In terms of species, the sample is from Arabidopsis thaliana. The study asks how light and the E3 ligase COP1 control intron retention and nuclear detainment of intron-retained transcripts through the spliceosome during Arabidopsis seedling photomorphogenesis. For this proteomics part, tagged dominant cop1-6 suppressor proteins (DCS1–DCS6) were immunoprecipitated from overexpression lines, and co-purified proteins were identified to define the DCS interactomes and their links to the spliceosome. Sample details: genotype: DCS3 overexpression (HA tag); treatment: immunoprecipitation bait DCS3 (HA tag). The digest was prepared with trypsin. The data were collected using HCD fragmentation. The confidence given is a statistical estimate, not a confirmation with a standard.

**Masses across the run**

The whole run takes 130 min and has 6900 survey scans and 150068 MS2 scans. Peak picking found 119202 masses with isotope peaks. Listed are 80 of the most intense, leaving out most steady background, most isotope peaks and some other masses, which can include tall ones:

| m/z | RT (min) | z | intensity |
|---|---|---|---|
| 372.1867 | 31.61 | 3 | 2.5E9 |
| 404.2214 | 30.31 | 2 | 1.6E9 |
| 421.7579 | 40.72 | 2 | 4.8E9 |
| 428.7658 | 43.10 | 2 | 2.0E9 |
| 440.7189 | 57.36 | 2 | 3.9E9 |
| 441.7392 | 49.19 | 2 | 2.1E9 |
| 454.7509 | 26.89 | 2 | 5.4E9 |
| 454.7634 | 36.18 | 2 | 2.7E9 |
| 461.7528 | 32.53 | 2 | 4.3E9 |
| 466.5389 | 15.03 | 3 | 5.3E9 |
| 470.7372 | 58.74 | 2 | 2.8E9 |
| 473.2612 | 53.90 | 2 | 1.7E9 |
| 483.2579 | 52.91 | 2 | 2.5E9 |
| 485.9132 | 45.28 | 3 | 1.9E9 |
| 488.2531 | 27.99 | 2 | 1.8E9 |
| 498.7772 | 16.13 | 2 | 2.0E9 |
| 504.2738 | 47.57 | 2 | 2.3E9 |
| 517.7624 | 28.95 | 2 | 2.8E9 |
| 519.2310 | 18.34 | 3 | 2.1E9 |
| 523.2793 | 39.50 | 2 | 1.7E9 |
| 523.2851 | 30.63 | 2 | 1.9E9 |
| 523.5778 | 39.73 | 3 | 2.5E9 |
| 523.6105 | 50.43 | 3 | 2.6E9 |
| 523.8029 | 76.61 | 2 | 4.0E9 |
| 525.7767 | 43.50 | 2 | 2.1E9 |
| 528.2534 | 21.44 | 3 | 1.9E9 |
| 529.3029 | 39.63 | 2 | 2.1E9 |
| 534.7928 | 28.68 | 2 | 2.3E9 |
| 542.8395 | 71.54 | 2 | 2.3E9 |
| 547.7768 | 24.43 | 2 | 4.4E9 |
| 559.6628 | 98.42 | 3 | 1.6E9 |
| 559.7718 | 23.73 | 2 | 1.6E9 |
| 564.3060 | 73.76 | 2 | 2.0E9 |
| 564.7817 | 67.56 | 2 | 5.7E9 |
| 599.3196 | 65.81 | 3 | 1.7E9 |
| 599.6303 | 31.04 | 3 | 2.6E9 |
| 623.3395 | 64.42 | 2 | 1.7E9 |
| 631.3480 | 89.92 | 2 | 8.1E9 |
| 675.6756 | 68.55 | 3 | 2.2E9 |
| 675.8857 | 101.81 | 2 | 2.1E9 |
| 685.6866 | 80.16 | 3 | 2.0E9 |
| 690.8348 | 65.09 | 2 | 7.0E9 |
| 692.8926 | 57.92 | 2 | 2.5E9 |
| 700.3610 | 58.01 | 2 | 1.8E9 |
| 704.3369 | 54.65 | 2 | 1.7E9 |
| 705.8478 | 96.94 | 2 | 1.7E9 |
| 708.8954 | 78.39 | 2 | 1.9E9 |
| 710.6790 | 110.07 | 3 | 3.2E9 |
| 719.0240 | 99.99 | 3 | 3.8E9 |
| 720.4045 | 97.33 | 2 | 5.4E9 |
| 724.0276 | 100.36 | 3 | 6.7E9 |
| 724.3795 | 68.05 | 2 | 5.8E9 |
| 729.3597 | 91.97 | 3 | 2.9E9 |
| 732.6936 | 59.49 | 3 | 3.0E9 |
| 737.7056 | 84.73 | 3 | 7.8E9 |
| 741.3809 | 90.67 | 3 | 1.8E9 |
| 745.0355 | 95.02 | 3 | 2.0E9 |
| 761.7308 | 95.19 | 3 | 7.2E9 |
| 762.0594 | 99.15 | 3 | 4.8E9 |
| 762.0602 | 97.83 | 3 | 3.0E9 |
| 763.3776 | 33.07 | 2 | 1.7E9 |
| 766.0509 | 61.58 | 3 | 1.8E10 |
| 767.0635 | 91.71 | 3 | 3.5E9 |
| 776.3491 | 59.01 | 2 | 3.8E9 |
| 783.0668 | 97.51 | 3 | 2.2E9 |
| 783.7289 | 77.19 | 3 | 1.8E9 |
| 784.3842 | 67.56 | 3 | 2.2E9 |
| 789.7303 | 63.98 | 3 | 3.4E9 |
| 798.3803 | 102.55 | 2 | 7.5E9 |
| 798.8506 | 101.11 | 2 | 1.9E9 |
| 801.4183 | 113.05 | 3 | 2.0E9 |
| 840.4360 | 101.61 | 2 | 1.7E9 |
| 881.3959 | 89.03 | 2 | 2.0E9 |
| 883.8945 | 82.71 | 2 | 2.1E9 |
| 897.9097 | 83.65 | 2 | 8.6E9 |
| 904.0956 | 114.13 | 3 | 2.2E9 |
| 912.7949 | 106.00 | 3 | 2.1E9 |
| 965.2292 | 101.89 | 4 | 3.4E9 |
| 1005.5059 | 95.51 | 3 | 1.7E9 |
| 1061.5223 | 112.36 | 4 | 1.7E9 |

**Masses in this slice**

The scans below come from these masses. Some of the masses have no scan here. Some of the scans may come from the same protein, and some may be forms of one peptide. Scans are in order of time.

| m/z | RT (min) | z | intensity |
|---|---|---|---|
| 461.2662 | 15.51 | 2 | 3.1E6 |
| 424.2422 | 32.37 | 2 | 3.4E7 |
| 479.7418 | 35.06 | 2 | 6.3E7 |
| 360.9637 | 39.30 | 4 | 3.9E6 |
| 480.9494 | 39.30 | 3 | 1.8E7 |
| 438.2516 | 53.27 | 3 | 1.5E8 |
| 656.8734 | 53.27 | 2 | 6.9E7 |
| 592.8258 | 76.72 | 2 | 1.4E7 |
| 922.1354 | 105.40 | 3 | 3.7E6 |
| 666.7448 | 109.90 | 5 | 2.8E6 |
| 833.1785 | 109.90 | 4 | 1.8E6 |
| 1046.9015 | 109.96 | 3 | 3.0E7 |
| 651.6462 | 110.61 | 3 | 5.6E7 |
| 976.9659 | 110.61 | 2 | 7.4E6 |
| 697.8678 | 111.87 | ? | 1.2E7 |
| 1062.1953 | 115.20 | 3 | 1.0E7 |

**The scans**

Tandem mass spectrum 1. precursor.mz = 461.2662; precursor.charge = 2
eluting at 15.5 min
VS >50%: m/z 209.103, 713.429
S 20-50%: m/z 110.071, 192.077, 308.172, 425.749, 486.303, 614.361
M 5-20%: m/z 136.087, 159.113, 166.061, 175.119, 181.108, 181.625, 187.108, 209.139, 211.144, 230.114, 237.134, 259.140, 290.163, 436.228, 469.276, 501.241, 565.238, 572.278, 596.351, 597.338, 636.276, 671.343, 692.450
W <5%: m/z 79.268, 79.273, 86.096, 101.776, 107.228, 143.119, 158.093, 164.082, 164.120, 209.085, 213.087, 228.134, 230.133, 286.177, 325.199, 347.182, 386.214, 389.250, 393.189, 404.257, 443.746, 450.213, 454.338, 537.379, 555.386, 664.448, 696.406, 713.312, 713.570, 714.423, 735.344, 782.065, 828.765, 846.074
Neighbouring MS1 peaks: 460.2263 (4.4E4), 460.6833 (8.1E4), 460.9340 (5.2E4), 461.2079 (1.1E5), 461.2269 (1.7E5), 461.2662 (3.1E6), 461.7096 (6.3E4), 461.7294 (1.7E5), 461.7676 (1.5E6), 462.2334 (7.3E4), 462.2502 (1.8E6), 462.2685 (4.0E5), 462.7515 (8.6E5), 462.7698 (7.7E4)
Peptide call: AHVQPITR
ID confidence: 99%
Identified fragments: 209.103 [b2], 713.429 [y6], 486.303 [y4], 614.361 [y5], 425.749 [y7^2], 308.172 [b3], 110.071 [imm. H], 181.108 [a2], 175.119 [y1], 596.351 [y5-H2O], 237.134 [int(HV)], 469.276 [y4-NH3], 209.139 [int(HV-CO)], 211.144 [int(PI)], 597.338 [y5-NH3], 259.140 [y2-NH3], 436.228 [b4], 290.163 [b3-H2O], 228.134 [int(VQ)], 696.406 [y6-NH3], 158.093 [y1-NH3], 86.096 [imm. L/I], 389.250 [y3]

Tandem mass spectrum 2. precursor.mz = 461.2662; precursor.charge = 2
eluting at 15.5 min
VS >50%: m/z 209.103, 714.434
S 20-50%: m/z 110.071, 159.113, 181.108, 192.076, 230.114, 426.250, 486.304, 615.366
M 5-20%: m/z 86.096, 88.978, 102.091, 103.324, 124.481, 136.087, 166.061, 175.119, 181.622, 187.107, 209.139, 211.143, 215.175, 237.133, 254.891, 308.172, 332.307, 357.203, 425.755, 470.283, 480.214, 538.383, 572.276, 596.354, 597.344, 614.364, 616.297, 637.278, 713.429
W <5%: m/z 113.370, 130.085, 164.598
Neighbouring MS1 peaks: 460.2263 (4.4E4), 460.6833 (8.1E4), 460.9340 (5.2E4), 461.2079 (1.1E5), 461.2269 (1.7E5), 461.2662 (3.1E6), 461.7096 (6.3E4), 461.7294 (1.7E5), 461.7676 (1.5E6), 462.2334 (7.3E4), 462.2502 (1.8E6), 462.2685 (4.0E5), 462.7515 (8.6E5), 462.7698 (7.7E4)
The same precursor as scan 1 and at about the same time. Shared peaks include that scan's b2, b3, y1, y4, y5, y6 and y7^2.
Peptide call: AHVQPITR
ID confidence: 99%
Identified fragments: 209.103 [b2], 486.304 [y4], 181.108 [a2], 110.071 [imm. H], 713.429 [y6], 614.364 [y5], 308.172 [b3], 175.119 [y1], 597.344 [y5-NH3], 209.139 [int(HV-CO)], 86.096 [imm. L/I], 237.133 [int(HV)], 211.143 [int(PI)], 596.354 [y5-H2O], 425.755 [y7^2]

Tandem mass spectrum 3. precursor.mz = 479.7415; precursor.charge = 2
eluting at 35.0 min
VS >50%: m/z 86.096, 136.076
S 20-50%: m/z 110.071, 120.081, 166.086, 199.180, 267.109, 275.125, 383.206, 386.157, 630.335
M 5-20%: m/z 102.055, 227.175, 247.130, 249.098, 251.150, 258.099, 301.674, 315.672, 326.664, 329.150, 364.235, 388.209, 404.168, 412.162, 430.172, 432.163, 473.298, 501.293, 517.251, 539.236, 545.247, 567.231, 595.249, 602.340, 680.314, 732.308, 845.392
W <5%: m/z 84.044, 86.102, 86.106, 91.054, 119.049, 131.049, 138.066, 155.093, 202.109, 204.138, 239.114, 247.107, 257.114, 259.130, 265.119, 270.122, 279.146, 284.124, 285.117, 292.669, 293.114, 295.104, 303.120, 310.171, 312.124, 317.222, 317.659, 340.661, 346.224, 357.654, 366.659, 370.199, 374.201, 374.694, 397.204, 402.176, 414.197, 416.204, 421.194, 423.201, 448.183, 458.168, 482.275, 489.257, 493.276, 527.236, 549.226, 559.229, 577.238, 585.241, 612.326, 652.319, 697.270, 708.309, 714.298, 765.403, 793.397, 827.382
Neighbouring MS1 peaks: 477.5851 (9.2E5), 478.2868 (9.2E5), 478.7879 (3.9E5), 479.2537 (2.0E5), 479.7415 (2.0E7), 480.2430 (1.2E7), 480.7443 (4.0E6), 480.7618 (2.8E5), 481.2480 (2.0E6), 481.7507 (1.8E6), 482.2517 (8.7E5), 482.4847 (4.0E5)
Peptide call: ILHHEYF
ID confidence: 98%
Identified fragments: 86.096 [imm. L/I], 136.076 [imm. Y], 120.081 [imm. F], 275.125 [int(HH)], 166.086 [y1], 199.180 [a2], 630.335 [b5], 110.071 [imm. H], 267.109 [int(HE)], 386.157 [int(HHE-H2O)], 595.249 [y4], 364.235 [b3], 404.168 [int(HHE)], 517.251 [int(LHHE)], 732.308 [y5], 501.293 [b4], 388.209 [int(LHH)], 412.162 [int(HEY-H2O)], 473.298 [a4], 315.672 [b5^2], 430.172 [int(HEY)], 567.231 [int(HHEY)], 329.150 [y2], 251.150 [b4^2], 602.340 [a5], 102.055 [imm. E], 845.392 [y6], 249.098 [int(HE-H2O)], 227.175 [b2], 247.130 [int(HH-CO)], 265.119 [int(EY-CO)], 793.397 [b6], 423.201 [y6^2], 239.114 [int(HE-CO)], 397.204 [b6^2], 577.238 [y4-H2O], 714.298 [y5-H2O], 346.224 [b3-H2O], 765.403 [a6], 84.044 [imm. E-H2O], 366.659 [y5^2], 293.114 [int(EY)], 612.326 [b5-H2O], 827.382 [y6-H2O], 357.654 [y5-H2O^2], 414.197 [y6-H2O^2]

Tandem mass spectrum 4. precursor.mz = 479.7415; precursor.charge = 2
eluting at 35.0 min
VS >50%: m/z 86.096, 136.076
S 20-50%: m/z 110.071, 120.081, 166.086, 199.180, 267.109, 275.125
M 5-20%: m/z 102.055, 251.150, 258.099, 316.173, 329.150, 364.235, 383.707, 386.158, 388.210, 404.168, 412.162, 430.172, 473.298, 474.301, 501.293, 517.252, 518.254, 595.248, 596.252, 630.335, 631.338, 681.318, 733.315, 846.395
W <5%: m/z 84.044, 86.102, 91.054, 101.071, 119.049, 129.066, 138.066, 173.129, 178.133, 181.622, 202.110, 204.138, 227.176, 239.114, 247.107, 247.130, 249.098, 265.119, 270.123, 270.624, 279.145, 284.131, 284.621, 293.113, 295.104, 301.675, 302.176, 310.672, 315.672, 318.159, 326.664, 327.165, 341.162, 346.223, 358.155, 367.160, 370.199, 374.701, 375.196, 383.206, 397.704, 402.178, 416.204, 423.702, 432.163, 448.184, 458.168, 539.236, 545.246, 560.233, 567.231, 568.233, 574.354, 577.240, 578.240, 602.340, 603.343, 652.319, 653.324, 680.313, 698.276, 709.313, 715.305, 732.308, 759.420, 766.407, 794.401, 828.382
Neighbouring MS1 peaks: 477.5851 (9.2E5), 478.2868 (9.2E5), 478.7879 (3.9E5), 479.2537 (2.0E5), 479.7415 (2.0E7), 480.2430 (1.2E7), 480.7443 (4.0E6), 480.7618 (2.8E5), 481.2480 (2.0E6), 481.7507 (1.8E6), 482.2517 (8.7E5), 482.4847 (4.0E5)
Same precursor as scan 3 and at about the same time. The peaks in common include that scan's b4, b4^2, b5, b5^2, y1, y2, y4 and y5.
Peptide call: ILHHEYF
ID confidence: 85%
Identified fragments: 86.096 [imm. L/I], 136.076 [imm. Y], 120.081 [imm. F], 166.086 [y1], 199.180 [a2], 275.125 [int(HH)], 110.071 [imm. H], 267.109 [int(HE)], 386.158 [int(HHE-H2O)], 364.235 [b3], 630.335 [b5], 404.168 [int(HHE)], 517.252 [int(LHHE)], 595.248 [y4], 388.210 [int(LHH)], 102.055 [imm. E], 412.162 [int(HEY-H2O)], 501.293 [b4], 473.298 [a4], 251.150 [b4^2], 329.150 [y2], 430.172 [int(HEY)], 567.231 [int(HHEY)], 227.176 [b2], 249.098 [int(HE-H2O)], 265.119 [int(EY-CO)], 247.130 [int(HH-CO)], 732.308 [y5], 315.672 [b5^2], 602.340 [a5], 239.114 [int(HE-CO)], 84.044 [imm. E-H2O], 346.223 [b3-H2O], 577.240 [y4-H2O], 293.113 [int(EY)]

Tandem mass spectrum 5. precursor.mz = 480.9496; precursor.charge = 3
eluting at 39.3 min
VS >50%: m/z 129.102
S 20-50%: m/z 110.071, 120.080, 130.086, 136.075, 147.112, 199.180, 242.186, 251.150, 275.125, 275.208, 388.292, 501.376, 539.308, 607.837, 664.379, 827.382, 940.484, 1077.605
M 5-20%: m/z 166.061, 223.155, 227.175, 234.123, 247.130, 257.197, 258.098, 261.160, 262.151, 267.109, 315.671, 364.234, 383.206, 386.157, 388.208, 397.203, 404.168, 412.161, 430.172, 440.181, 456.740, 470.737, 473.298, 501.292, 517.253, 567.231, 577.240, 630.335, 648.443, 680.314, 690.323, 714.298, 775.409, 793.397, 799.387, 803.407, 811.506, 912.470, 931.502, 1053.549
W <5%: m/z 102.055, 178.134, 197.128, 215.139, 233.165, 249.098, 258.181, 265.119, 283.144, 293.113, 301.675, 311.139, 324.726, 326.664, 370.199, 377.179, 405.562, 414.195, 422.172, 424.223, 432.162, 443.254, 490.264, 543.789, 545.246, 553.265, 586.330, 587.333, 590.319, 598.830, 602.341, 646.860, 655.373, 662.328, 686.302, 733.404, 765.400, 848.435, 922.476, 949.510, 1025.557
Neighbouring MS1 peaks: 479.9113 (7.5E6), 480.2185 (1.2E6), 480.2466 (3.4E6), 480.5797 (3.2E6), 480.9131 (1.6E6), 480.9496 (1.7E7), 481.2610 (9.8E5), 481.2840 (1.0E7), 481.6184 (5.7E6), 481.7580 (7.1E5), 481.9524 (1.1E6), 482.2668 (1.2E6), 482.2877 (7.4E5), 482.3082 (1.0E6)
Relative to scan 3, the neutral mass is about 482.36 Da heavier. The peaks in common include that scan's b2, b3, b4, b4^2, b5, b5^2, b6 and b6^2. Moved by the same mass, divided by the ion's charge: that scan's y1 to 648.443 (y5 here), y2 to 811.506 (y6 here), y4 to 1077.605 (y8 here), y5^2 to 607.837 (y9^2 here), y6^2 to 664.379 (y10^2 here).
Peptide call: ILHHEYFLLKK
ID confidence: 99%
Identified fragments: 129.102 [y1-H2O], 607.837 [y9^2], 199.180 [a2], 110.071 [imm. H], 539.308 [y8^2], 251.150 [b4^2], 275.208 [y2], 1077.605 [y8], 147.112 [y1], 120.080 [imm. F], 275.125 [int(HH)], 136.075 [imm. Y], 388.292 [y3], 501.376 [y4], 242.186 [int(LK)], 130.086 [y1-NH3], 664.379 [y10^2], 630.335 [b5], 648.443 [y5], 793.397 [b6], 364.234 [b3], 811.506 [y6], 1053.549 [b8], 267.109 [int(HE)], 257.197 [y2-H2O], 386.157 [int(HHE-H2O)], 388.208 [int(LHH)], 227.175 [b2], 577.240 [int(HEYF)], 567.231 [int(HHEY)], 397.203 [b6^2], 404.168 [int(HHE)], 501.292 [b4], 473.298 [a4], 517.253 [int(LHHE)], 430.172 [int(HEY)], 261.160 [int(FL)], 470.737 [b7^2], 440.181 [int(EYF)], 412.161 [int(HEY-H2O)], 247.130 [int(HH-CO)], 315.671 [b5^2], 424.223 [int(YFL)], 233.165 [int(FL-CO)], 102.055 [imm. E], 311.139 [int(YF)], 283.144 [int(YF-CO)], 598.830 [y9-H2O^2], 258.181 [y2-NH3], 553.265 [int(EYFL)], 249.098 [int(HE-H2O)], 765.400 [a6], 422.172 [int(EYF-H2O)], 443.254 [y10^3], 265.119 [int(EY-CO)], 405.562 [y9^3], 324.726 [y5^2], 655.373 [y10-H2O^2], 602.341 [a5], 1025.557 [a8], 293.113 [int(EY)]

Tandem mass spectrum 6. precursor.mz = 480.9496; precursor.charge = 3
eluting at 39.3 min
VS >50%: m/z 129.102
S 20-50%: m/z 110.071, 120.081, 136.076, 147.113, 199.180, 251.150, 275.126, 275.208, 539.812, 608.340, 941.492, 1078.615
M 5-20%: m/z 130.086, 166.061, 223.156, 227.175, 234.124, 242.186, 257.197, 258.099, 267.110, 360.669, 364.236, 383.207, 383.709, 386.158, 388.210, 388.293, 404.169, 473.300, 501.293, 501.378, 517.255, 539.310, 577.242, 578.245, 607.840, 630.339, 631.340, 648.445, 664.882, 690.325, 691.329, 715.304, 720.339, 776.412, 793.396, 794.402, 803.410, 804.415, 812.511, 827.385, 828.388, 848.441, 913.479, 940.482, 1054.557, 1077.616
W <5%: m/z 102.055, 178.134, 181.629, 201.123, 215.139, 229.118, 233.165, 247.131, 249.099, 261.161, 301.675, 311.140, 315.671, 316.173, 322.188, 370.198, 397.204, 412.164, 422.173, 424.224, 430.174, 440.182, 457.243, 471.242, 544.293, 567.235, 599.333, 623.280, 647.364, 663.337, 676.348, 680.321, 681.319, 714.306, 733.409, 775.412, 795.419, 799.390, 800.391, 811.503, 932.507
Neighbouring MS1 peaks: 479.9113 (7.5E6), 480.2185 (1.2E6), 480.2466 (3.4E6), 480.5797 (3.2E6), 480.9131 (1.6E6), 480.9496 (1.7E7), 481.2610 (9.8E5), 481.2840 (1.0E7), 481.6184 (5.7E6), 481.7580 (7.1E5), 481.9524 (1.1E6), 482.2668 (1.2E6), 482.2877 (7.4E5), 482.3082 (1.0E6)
The same precursor as scan 5 and at about the same time. Recurring here: that scan's y2, y3, y4, y5, y6, y8, y8^2 and y9^2.
Peptide call: ILHHEYFLLKK
ID confidence: 99%
Identified fragments: 129.102 [y1-H2O], 110.071 [imm. H], 199.180 [a2], 120.081 [imm. F], 251.150 [b4^2], 275.208 [y2], 147.113 [y1], 136.076 [imm. Y], 130.086 [y1-NH3], 501.378 [y4], 388.293 [y3], 364.236 [b3], 940.482 [b7], 648.445 [y5], 257.197 [y2-H2O], 386.158 [int(HHE-H2O)], 630.339 [b5], 404.169 [int(HHE)], 607.840 [y9^2], 501.293 [b4], 1077.616 [y8], 388.210 [int(LHH)], 227.175 [b2], 539.310 [y8^2], 793.396 [b6], 473.300 [a4], 517.255 [int(LHHE)], 577.242 [int(HEYF)], 440.182 [int(EYF)], 567.235 [int(HHEY)], 397.204 [b6^2], 430.174 [int(HEY)], 811.503 [y6], 102.055 [imm. E], 599.333 [y9-NH3^2], 424.224 [int(YFL)], 412.164 [int(HEY-H2O)], 422.173 [int(EYF-H2O)], 315.671 [b5^2]

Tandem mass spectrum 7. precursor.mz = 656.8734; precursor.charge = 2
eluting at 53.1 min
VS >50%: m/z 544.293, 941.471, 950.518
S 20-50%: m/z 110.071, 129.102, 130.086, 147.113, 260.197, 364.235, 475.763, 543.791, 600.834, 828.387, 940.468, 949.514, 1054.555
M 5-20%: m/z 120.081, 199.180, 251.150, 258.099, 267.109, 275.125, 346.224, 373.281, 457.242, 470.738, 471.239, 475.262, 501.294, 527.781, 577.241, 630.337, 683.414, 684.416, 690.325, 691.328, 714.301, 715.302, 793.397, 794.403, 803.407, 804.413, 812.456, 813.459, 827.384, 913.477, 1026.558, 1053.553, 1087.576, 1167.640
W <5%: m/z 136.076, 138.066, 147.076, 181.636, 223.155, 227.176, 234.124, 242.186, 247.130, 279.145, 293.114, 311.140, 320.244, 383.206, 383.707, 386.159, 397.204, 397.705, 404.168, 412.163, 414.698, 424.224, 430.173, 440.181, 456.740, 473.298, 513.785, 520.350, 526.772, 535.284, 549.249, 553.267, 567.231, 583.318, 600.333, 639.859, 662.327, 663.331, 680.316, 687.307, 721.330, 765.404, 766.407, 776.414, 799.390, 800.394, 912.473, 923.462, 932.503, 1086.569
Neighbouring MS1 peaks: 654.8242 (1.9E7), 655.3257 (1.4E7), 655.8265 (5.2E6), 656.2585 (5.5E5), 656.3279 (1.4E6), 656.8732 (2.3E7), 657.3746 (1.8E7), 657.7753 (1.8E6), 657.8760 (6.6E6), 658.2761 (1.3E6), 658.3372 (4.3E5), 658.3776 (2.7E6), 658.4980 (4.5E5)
Compared with scan 5, this peptide measures about 128.09 Da lighter. The peaks in common include scan 5's b3, b4, b5, b6, b6^2, b7^2, b8 and y1. Moved by the same mass: scan 5's y3 to 260.197 (y2 here), y4 to 373.281 (y3 here), y5 to 520.350 (y4 here), y6 to 683.414 (y5 here), y8 to 949.514 (y7 here).
Peptide call: ILHHEYFLLK
ID confidence: 99%
Identified fragments: 110.071 [imm. H], 147.113 [y1], 364.235 [b3], 260.197 [y2], 543.791 [y8^2], 949.514 [y7], 129.102 [y1-H2O], 940.468 [b7], 130.086 [y1-NH3], 199.180 [a2], 812.456 [y6], 630.337 [b5], 475.262 [y7^2], 1053.553 [b8], 683.414 [y5], 793.397 [b6], 120.081 [imm. F], 577.241 [int(HEYF)], 346.224 [b3-H2O], 373.281 [y3], 470.738 [b7^2], 501.294 [b4], 473.298 [a4], 430.173 [int(HEY)], 520.350 [y4], 242.186 [y2-H2O], 1086.569 [y8], 440.181 [int(EYF)], 567.231 [int(HHEY)], 136.076 [imm. Y], 227.176 [b2], 912.473 [a7], 386.159 [int(HHE-H2O)], 397.204 [b6^2], 404.168 [int(HHE)], 412.163 [int(HEY-H2O)], 553.267 [int(EYFL)], 424.224 [int(YFL)], 600.333 [y9^2], 765.404 [a6]

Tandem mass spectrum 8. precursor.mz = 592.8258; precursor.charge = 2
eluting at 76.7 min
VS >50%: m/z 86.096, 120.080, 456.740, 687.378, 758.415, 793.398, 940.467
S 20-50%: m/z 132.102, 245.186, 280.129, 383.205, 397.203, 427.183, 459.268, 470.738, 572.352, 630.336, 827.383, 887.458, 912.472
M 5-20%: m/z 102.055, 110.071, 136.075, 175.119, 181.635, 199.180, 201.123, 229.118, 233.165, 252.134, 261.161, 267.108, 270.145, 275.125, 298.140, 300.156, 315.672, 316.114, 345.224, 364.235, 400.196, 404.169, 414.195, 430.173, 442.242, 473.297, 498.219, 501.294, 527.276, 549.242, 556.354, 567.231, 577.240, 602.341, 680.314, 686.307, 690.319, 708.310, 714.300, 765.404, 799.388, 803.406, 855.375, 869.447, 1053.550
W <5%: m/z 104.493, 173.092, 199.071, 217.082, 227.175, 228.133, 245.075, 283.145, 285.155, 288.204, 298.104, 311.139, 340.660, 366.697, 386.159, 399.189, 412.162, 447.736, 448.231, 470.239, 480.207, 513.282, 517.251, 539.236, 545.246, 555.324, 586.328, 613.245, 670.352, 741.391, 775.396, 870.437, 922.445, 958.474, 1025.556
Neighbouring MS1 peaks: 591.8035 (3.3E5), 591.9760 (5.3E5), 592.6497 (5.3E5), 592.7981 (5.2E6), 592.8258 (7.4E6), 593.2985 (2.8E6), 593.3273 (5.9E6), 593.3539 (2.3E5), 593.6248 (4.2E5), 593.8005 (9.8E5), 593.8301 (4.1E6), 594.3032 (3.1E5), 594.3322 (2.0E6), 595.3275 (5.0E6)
Compared with scan 7, this peptide measures about 128.10 Da lighter. Shared peaks include that scan's b3, b4, b5, b6, b6^2, b7, b7^2 and b8. Shifted by that mass: scan 7's y2 to 132.102 (y1 here), y3 to 245.186 (y2 here), y8 to 958.474 (y7 here).
Peptide call: ILHHEYFLL
ID confidence: 99%
Identified fragments: 940.467 [b7], 793.398 [b6], 86.096 [imm. L/I], 120.080 [imm. F], 630.336 [b5], 397.203 [b6^2], 470.738 [b7^2], 245.186 [y2], 912.472 [a7], 132.102 [y1], 364.235 [b3], 136.075 [imm. Y], 199.180 [a2], 765.404 [a6], 102.055 [imm. E], 501.294 [b4], 110.071 [imm. H], 1053.550 [b8], 473.297 [a4], 577.240 [int(HEYF)], 567.231 [int(HHEY)], 803.406 [y6-H2O], 430.173 [int(HEY)], 315.672 [b5^2], 602.341 [a5], 404.169 [int(HHE)], 527.276 [b8^2], 227.175 [b2], 386.159 [int(HHE-H2O)], 958.474 [y7], 517.251 [int(LHHE)], 1025.556 [a8], 412.162 [int(HEY-H2O)], 775.396 [b6-H2O]

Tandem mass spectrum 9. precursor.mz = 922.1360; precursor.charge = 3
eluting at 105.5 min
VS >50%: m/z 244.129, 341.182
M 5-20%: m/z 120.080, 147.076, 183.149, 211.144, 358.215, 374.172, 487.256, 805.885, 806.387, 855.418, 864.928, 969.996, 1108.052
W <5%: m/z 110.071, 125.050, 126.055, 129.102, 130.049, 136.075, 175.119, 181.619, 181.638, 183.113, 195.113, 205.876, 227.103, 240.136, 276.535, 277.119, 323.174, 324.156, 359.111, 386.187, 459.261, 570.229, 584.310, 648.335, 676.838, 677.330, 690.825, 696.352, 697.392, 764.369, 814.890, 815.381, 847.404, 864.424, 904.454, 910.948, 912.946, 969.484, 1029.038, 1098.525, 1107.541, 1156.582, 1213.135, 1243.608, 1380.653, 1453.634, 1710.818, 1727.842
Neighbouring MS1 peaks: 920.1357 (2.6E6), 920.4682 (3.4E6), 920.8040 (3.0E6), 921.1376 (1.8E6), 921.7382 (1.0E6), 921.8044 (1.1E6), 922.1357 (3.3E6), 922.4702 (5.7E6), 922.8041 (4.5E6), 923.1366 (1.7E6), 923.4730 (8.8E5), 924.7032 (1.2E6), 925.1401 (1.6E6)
Peptide call: KQYIDEDHTLHFTVPIFEPLPPQ
ID confidence: 99%
Identified fragments: 341.182 [y3], 244.129 [y2], 183.149 [int(PI-CO)], 487.256 [int(PIFE)], 211.144 [int(PI)], 864.928 [b14^2 isotope], 855.418 [b14-H2O^2], 147.076 [y1], 374.172 [int(FEP)], 120.080 [b2-H2O^2], 806.387 [b13-H2O^2 isotope], 805.885 [b13-H2O^2], 1108.052 [b18^2 isotope], 358.215 [int(PIF)], 864.424 [b14^2], 1727.842 [b14], 814.890 [b13^2], 195.113 [int(PP)], 136.075 [imm. Y], 324.156 [y3-NH3], 1107.541 [b18^2], 227.103 [y2-NH3], 697.392 [int(PIFEPL)], 912.946 [b15^2], 277.119 [int(FE)], 764.369 [b12^2], 1380.653 [b11], 130.049 [y1-NH3], 584.310 [int(PIFEP)], 110.071 [imm. H], 969.484 [b16^2], 648.335 [b5], 323.174 [y3-H2O], 1710.818 [b14-NH3], 240.136 [b2-NH3], 690.825 [b11^2]

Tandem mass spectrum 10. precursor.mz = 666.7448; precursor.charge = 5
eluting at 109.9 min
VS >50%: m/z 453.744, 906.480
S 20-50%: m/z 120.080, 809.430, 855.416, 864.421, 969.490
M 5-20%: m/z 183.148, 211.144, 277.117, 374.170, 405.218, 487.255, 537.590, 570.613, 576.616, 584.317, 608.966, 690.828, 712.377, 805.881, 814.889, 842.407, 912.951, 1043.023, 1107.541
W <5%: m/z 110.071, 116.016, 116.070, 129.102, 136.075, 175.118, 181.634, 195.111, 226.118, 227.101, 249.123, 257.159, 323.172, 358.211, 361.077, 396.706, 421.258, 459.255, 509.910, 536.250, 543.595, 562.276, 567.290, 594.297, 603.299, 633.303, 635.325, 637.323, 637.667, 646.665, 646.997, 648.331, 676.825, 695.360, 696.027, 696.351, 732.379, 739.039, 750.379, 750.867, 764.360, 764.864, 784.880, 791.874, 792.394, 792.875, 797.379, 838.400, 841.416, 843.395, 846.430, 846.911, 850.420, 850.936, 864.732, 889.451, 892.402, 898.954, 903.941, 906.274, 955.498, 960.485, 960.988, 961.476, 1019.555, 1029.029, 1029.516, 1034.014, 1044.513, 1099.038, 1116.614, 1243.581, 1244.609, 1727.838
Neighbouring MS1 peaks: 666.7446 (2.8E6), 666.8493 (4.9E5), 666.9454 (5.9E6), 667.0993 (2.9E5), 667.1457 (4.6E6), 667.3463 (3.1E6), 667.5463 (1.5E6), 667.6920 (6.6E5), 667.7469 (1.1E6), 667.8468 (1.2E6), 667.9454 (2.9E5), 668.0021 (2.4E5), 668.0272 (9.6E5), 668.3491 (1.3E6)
Compared with scan 9, the neutral mass is about 565.30 Da heavier. Shared peaks include that scan's b11^2, b12^2, b13^2, b14, b14^2, b15^2, b16^2 and b18^2. Moved by the same mass: that scan's y1 to 712.377 (y5 here), y2 to 809.430 (y6 here), y3 to 906.480 (y7 here).
Peptide call: KQYIDEDHTLHFTVPIFEPLPPQYFVR
ID confidence: 99%
Identified fragments: 453.744 [y7^2], 906.480 [y7], 809.430 [y6], 864.421 [b14^2], 120.080 [b2-H2O^2], 969.490 [b16^2], 855.416 [b14-H2O^2], 405.218 [y6^2], 183.148 [int(PI-CO)], 277.117 [int(FE)], 584.317 [y4], 576.616 [b14^3], 805.881 [b13-H2O^2], 814.889 [b13^2], 1043.023 [b17^2], 608.966 [b15^3], 487.255 [int(PIFE)], 712.377 [y5], 211.144 [int(PI)], 1107.541 [b18^2], 912.951 [b15^2], 374.170 [int(FEP)], 690.828 [b11^2], 567.290 [y4-NH3], 764.864 [b12^2 isotope], 175.118 [y1], 1116.614 [y9], 543.595 [b13^3], 764.360 [b12^2], 646.997 [b16^3 isotope], 358.211 [int(PIF)], 960.988 [b16-NH3^2], 648.331 [b5], 226.118 [int(PQ)], 892.402 [b7], 889.451 [y7-NH3], 396.706 [y6-NH3^2], 1099.038 [b18-NH3^2], 1243.581 [b10], 249.123 [int(FT)], 227.101 [int(EP)], 1727.838 [b14], 903.941 [b15-H2O^2], 646.665 [b16^3], 960.485 [b16-H2O^2], 421.258 [y3], 1034.014 [b17-H2O^2], 792.394 [y6-NH3], 323.172 [int(PPQ)], 136.075 [imm. Y], 1019.555 [y8], 633.303 [int(PPQYF)], 509.910 [b12^3], 257.159 [b2], 110.071 [imm. H], 195.111 [int(PP)], 536.250 [int(PQYF)]

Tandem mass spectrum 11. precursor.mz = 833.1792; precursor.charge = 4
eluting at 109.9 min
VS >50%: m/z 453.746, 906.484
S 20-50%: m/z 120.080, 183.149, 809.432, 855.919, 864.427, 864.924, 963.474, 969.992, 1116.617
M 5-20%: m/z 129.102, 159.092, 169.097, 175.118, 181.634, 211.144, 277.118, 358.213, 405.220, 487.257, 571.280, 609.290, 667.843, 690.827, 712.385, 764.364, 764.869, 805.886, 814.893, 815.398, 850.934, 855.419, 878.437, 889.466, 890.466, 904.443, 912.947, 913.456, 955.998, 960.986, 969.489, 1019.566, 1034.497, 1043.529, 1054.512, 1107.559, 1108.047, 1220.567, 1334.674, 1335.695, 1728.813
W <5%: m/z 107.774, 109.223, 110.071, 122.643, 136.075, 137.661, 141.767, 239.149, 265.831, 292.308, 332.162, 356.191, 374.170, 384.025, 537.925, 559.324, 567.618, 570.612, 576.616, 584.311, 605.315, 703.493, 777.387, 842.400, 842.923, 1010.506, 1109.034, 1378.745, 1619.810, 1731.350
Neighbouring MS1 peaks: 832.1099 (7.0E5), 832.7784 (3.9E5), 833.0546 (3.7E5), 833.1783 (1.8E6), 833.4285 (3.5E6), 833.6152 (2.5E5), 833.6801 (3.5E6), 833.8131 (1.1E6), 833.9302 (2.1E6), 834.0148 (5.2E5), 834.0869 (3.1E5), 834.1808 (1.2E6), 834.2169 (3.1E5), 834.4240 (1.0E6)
The same neutral mass as scan 10, at another charge and at about the same time. Shared peaks include that scan's y4, y5, y6, y6^2, y7, y7^2, y8 and y9.
Peptide call: KQYIDEDHTLHFTVPIFEPLPPQYFVR
ID confidence: 99%
Identified fragments: 906.484 [y7], 453.746 [y7^2], 1116.617 [y9], 864.924 [b14^2 isotope], 855.919 [b14-NH3^2], 969.992 [b16^2 isotope], 183.149 [int(PI-CO)], 120.080 [b2-H2O^2], 809.432 [y6], 864.427 [b14^2], 855.419 [b14-H2O^2], 211.144 [int(PI)], 487.257 [int(PIFE)], 277.118 [int(FE)], 969.489 [b16^2], 405.220 [y6^2], 805.886 [b13-H2O^2], 815.398 [b13^2 isotope], 1107.559 [b18^2], 913.456 [b15^2 isotope], 764.869 [b12^2 isotope], 814.893 [b13^2], 358.213 [int(PIF)], 690.827 [b11^2], 1034.497 [b17-NH3^2], 764.364 [b12^2], 912.947 [b15^2], 890.466 [y7-NH3 isotope], 175.118 [y1], 889.466 [y7-NH3], 1019.566 [y8], 712.385 [y5], 904.443 [b15-NH3^2], 960.986 [b16-NH3^2], 576.616 [b14^3], 110.071 [imm. H], 136.075 [imm. Y], 777.387 [b6], 374.170 [int(FEP)], 584.311 [y4], 239.149 [b2-H2O]

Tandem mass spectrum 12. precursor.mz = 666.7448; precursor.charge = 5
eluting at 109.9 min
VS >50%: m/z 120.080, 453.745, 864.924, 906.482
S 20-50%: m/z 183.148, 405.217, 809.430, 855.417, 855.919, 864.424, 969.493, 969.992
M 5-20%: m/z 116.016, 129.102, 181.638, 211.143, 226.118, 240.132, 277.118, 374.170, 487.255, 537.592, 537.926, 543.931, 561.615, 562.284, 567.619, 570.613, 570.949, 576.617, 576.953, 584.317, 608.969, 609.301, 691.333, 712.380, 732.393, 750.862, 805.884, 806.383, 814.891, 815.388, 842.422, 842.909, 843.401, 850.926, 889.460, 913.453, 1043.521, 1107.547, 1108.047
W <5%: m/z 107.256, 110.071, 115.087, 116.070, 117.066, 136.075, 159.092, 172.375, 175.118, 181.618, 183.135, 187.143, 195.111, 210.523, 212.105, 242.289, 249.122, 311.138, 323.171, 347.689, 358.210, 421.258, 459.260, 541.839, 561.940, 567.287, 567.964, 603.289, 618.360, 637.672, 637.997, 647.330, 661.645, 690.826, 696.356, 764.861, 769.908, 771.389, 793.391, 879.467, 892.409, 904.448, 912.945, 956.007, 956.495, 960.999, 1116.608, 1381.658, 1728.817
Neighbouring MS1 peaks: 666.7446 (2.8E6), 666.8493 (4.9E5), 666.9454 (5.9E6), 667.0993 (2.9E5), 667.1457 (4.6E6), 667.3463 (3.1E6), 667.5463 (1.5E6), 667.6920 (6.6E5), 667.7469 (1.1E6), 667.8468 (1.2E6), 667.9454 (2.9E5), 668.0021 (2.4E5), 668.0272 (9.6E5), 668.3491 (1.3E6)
Same precursor as scan 10 and at about the same time. Recurring here: scan 10's y3, y4, y5, y6, y6^2, y7, y7^2 and y9.
Peptide call: KQYIDEDHTLHFTVPIFEPLPPQYFVR
ID confidence: 99%
Identified fragments: 453.745 [y7^2], 906.482 [y7], 864.924 [b14^2 isotope], 120.080 [b2-H2O^2], 809.430 [y6], 855.919 [b14-NH3^2], 864.424 [b14^2], 183.148 [int(PI-CO)], 405.217 [y6^2], 855.417 [b14-H2O^2], 969.493 [b16^2], 277.118 [int(FE)], 609.301 [b15^3 isotope], 806.383 [b13-NH3^2], 815.388 [b13^2 isotope], 487.255 [int(PIFE)], 584.317 [y4], 211.143 [int(PI)], 608.969 [b15^3], 805.884 [b13-H2O^2], 712.380 [y5], 814.891 [b13^2], 374.170 [int(FEP)], 576.617 [b14^3], 226.118 [int(PQ)], 240.132 [b2-NH3], 889.460 [y7-NH3], 1107.547 [b18^2], 892.409 [b7], 175.118 [y1], 358.210 [int(PIF)], 912.945 [b15^2], 690.826 [b11^2], 1116.608 [y9], 110.071 [imm. H], 323.171 [int(PPQ)], 311.138 [int(YF)], 249.122 [int(FT)], 904.448 [b15-NH3^2], 136.075 [imm. Y], 421.258 [y3], 567.287 [y4-NH3], 195.111 [int(PP)]

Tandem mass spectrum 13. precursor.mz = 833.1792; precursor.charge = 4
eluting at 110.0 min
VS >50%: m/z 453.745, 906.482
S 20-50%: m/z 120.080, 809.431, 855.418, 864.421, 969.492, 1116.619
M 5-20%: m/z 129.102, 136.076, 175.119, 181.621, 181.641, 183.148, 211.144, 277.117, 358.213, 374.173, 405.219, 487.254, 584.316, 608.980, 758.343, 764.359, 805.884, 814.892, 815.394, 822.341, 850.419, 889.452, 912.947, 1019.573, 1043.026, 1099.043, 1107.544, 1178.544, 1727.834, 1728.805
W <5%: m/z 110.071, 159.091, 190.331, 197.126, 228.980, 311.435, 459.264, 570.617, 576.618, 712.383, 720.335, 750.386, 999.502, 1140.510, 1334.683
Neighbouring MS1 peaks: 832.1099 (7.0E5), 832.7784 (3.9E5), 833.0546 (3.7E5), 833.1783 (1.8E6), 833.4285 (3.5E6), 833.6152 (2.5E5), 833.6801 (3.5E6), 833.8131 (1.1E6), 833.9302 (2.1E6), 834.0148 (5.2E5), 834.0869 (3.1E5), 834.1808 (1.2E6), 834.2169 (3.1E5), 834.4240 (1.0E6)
Same precursor as scan 11 and at about the same time. Shared peaks include scan 11's y4, y5, y6, y6^2, y7, y7^2, y8 and y9.
Peptide call: KQYIDEDHTLHFTVPIFEPLPPQYFVR
ID confidence: 99%
Identified fragments: 906.482 [y7], 453.745 [y7^2], 1116.619 [y9], 855.418 [b14-H2O^2], 864.421 [b14^2], 809.431 [y6], 969.492 [b16^2], 120.080 [b2-H2O^2], 183.148 [int(PI-CO)], 1107.544 [b18^2], 405.219 [y6^2], 805.884 [b13-H2O^2], 487.254 [int(PIFE)], 1043.026 [b17^2], 815.394 [b13^2 isotope], 211.144 [int(PI)], 912.947 [b15^2], 277.117 [int(FE)], 814.892 [b13^2], 1727.834 [b14], 1099.043 [b18-NH3^2], 584.316 [y4], 764.359 [b12^2], 889.452 [y7-NH3], 175.119 [y1], 358.213 [int(PIF)], 374.173 [int(FEP)], 136.076 [imm. Y], 1019.573 [y8], 712.383 [y5], 576.618 [b14^3], 110.071 [imm. H], 197.126 [int(VP)]

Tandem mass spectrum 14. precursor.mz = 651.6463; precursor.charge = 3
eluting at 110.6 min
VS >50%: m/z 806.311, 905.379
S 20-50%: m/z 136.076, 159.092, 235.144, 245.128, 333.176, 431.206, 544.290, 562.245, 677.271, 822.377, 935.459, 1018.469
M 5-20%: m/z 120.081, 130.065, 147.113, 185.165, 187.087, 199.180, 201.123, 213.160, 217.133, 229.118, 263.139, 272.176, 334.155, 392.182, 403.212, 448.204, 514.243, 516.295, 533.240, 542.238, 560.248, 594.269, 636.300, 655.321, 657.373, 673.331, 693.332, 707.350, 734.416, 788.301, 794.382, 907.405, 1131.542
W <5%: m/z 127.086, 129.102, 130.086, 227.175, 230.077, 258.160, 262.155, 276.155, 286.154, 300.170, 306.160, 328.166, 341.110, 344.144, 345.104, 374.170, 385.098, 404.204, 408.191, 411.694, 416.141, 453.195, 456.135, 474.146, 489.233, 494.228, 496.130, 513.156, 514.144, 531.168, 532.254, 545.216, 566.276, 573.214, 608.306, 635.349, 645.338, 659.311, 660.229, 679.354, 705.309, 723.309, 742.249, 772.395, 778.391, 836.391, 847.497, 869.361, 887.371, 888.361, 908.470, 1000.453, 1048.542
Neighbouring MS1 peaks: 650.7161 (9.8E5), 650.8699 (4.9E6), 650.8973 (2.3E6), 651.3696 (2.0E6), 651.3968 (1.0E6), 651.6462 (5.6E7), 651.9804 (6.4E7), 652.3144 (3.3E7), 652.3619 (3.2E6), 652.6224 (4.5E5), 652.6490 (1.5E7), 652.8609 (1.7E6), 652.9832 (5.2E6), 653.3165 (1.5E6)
Peptide call: YVEPFWIIVEDNDGEK
ID confidence: 99%
Identified fragments: 905.379 [y8], 806.311 [y7], 1018.469 [y9], 677.271 [y6], 822.377 [b6], 431.206 [int(PFW)], 235.144 [a2], 333.176 [y3], 159.092 [imm. W], 935.459 [b7], 136.076 [imm. Y], 562.245 [y5], 544.290 [int(PFWI)], 245.128 [b2-H2O], 263.139 [b2], 185.165 [int(IV-CO)], 788.301 [y7-H2O], 636.300 [b5], 120.081 [imm. F], 448.204 [y4], 794.382 [a6], 392.182 [b3], 1131.542 [y10], 201.123 [int(VE-CO)], 229.118 [int(VE)], 213.160 [int(IV)], 147.113 [y1], 657.373 [int(PFWII)], 199.180 [int(II-CO)], 334.155 [int(FW)], 272.176 [int(WI-CO)], 560.248 [int(EPFW)], 608.306 [a5], 888.361 [y8-NH3], 374.170 [b3-H2O], 230.077 [int(DN)], 306.160 [int(FW-CO)], 1048.542 [b8], 300.170 [int(WI)], 129.102 [y1-H2O], 489.233 [b4], 887.371 [y8-H2O], 227.175 [int(II)], 545.216 [y5-NH3], 566.276 [y10^2], 1000.453 [y9-H2O], 276.155 [y2], 659.311 [y11^2], 130.086 [y1-NH3], 453.195 [y8^2], 474.146 [int(EDND)], 416.141 [int(NDGE)], 345.104 [int(DND)], 344.144 [int(VED)]

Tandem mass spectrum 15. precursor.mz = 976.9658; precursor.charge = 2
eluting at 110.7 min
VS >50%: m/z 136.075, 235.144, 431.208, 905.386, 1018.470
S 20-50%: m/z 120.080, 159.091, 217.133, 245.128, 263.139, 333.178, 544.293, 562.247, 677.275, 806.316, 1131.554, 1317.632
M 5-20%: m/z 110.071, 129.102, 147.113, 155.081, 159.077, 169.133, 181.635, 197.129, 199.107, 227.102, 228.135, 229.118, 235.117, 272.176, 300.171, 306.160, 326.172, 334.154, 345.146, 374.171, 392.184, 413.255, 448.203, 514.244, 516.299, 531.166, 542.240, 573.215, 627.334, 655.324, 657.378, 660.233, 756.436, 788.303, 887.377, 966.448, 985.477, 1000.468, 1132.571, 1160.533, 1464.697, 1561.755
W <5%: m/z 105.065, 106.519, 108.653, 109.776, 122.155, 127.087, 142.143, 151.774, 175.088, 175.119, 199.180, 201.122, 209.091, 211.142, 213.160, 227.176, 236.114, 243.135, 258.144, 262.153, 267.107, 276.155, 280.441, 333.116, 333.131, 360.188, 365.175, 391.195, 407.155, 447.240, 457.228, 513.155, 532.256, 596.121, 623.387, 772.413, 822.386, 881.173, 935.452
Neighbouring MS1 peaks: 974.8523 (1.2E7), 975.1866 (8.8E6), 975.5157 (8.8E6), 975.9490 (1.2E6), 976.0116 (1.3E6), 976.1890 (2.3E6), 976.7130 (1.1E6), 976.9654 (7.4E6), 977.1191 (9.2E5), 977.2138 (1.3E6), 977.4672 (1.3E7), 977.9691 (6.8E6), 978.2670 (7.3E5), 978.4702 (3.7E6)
The same neutral mass as scan 14, in a different charge state and at about the same time. The peaks in common include that scan's y3, y4, y5, y6, y7, y8, y9 and y10.
Peptide call: YVEPFWIIVEDNDGEK
ID confidence: 99%
Identified fragments: 235.144 [a2], 1018.470 [y9], 431.208 [int(PFW)], 905.386 [y8], 136.075 [imm. Y], 1131.554 [y10], 1317.632 [y11], 245.128 [b2-H2O], 544.293 [int(PFWI)], 263.139 [b2], 806.316 [y7], 159.091 [imm. W], 333.178 [y3], 562.247 [y5], 120.080 [imm. F], 677.275 [y6], 1561.755 [y13], 657.378 [int(PFWII)], 326.172 [int(VEP)], 229.118 [int(VE)], 788.303 [y7-H2O], 129.102 [y1-H2O], 392.184 [b3], 272.176 [int(WI-CO)], 448.203 [y4], 334.154 [int(FW)], 1464.697 [y12], 300.171 [int(WI)], 306.160 [int(FW-CO)], 227.102 [int(EP)], 374.171 [b3-H2O], 1000.468 [y9-H2O], 199.107 [int(EP-CO)], 147.113 [y1], 887.377 [y8-H2O], 413.255 [int(WII)], 227.176 [int(II)], 447.240 [int(FWI)], 457.228 [int(IVED)], 822.386 [b6], 276.155 [y2], 213.160 [int(IV)], 258.144 [y2-H2O], 201.122 [int(VE-CO)], 209.091 [int(EP-H2O)], 199.180 [int(II-CO)]

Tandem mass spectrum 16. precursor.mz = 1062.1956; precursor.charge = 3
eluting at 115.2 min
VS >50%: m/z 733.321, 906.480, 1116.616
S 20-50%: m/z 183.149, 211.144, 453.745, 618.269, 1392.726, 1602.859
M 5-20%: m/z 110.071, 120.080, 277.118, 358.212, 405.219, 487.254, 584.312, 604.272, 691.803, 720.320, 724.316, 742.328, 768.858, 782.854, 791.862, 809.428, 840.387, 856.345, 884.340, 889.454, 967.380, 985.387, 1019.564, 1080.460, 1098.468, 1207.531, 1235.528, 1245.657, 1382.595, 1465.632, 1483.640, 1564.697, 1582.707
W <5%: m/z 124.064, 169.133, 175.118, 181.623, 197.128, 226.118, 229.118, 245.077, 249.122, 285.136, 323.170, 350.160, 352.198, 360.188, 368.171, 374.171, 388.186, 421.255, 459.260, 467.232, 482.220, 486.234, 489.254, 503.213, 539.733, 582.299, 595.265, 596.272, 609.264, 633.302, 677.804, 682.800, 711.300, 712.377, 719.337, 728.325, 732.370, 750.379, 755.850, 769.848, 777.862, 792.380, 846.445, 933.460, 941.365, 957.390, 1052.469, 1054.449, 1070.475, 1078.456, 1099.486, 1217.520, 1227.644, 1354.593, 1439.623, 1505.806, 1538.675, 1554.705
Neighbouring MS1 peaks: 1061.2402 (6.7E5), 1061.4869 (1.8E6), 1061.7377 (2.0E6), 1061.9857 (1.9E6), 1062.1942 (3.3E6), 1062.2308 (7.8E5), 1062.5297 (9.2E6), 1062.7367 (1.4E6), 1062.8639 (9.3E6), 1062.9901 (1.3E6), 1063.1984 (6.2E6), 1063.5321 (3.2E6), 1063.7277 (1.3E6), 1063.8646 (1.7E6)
Compared with scan 10, the neutral mass is about 145.12 Da lighter. Recurring here: scan 10's y4, y5, y6, y6^2, y7, y7^2, y8 and y9. Moved by the same mass, divided by the ion's charge: that scan's b5 to 503.213 (b4 here), b10 to 1098.468 (b9 here), b11^2 to 618.269 (b10^2 here), b12^2 to 691.803 (b11^2 here), b13^2 to 742.328 (b12^2 here).
Peptide call: (pyro)-QYIDEDHTLHFTVPIFEPLPPQYFVR
ID confidence: 99%
Identified fragments: 1116.616 [y9], 906.480 [y7], 733.321 [b12-H2O^2], 453.745 [y7^2], 183.149 [int(PI-CO)], 1602.859 [y13], 618.269 [b10^2], 1392.726 [y11], 211.144 [int(PI)], 1098.468 [b9], 1245.657 [y10], 1235.528 [b10], 742.328 [b12^2], 809.428 [y6], 889.454 [y7-NH3], 985.387 [b8], 782.854 [b13-H2O^2], 1465.632 [b12-H2O], 1080.460 [b9-H2O], 110.071 [imm. H], 487.254 [int(PIFE)], 358.212 [int(PIF)], 691.803 [b11^2], 1582.707 [b13], 1564.697 [b13-H2O], 1382.595 [b11], 884.340 [b7], 120.080 [imm. F], 967.380 [b8-H2O], 1019.564 [y8], 1207.531 [a10], 584.312 [y4], 277.118 [int(FE)], 1483.640 [b12], 405.219 [y6^2], 791.862 [b13^2], 840.387 [b14^2], 856.345 [a7], 1505.806 [y12], 175.118 [y1], 732.370 [int(PPQYFV)], 633.302 [int(PPQYF)], 374.171 [int(FEP)], 323.170 [int(PPQ)], 712.377 [y5], 486.234 [int(PPQY)], 169.133 [int(VP-CO)], 249.122 [int(FT)], 226.118 [int(PQ)], 1227.644 [y10-H2O], 957.390 [a8], 503.213 [b4], 1217.520 [b10-H2O], 609.264 [b10-H2O^2], 388.186 [b3], 1070.475 [a9], 245.077 [int(DE)], 285.136 [int(HF)], 421.255 [y3], 197.128 [int(VP)], 229.118 [int(ID)], 360.188 [a3], 489.254 [int(HTLH)], 352.198 [int(HTL)], 682.800 [b11-H2O^2]

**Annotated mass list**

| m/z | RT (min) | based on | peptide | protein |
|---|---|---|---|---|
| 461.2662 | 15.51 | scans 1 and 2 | AHVQPITR | BRR2A |
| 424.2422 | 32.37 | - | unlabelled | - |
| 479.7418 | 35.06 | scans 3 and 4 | ILHHEYF | BRR2A (or a close relative) |
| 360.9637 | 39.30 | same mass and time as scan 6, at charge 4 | ILHHEYFLLKK | BRR2A |
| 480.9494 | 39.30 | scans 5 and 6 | ILHHEYFLLKK | BRR2A |
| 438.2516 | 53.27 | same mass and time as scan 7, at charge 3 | ILHHEYFLLK | BRR2A |
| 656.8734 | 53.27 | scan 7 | ILHHEYFLLK | BRR2A |
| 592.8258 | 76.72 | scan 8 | ILHHEYFLL | BRR2A |
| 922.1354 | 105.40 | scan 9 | KQYIDEDHTLHFTVPIFEPLPPQ | BRR2A |
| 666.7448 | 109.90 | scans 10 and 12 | KQYIDEDHTLHFTVPIFEPLPPQYFVR | BRR2A |
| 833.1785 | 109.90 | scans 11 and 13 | KQYIDEDHTLHFTVPIFEPLPPQYFVR | BRR2A |
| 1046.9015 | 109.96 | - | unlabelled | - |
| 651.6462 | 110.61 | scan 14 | YVEPFWIIVEDNDGEK | BRR2A (or a close relative) |
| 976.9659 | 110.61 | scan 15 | YVEPFWIIVEDNDGEK | BRR2A (or a close relative) |
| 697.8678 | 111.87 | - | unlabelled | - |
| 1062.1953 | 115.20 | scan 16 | (pyro)-QYIDEDHTLHFTVPIFEPLPPQYFVR | BRR2A |

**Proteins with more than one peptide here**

- Scans 1, 2, 3, 4, 5, 6, 7, 8, 9, 10, 11, 12, 13, 14, 15 and 16: 9 peptides of DExH-box ATP-dependent RNA helicase DExH12 (BRR2A, Q9SYP1). These scans cover residues 1212-1219 and 1241-1293 of its 2171 residues. 2 of the peptides could also come from a close relative.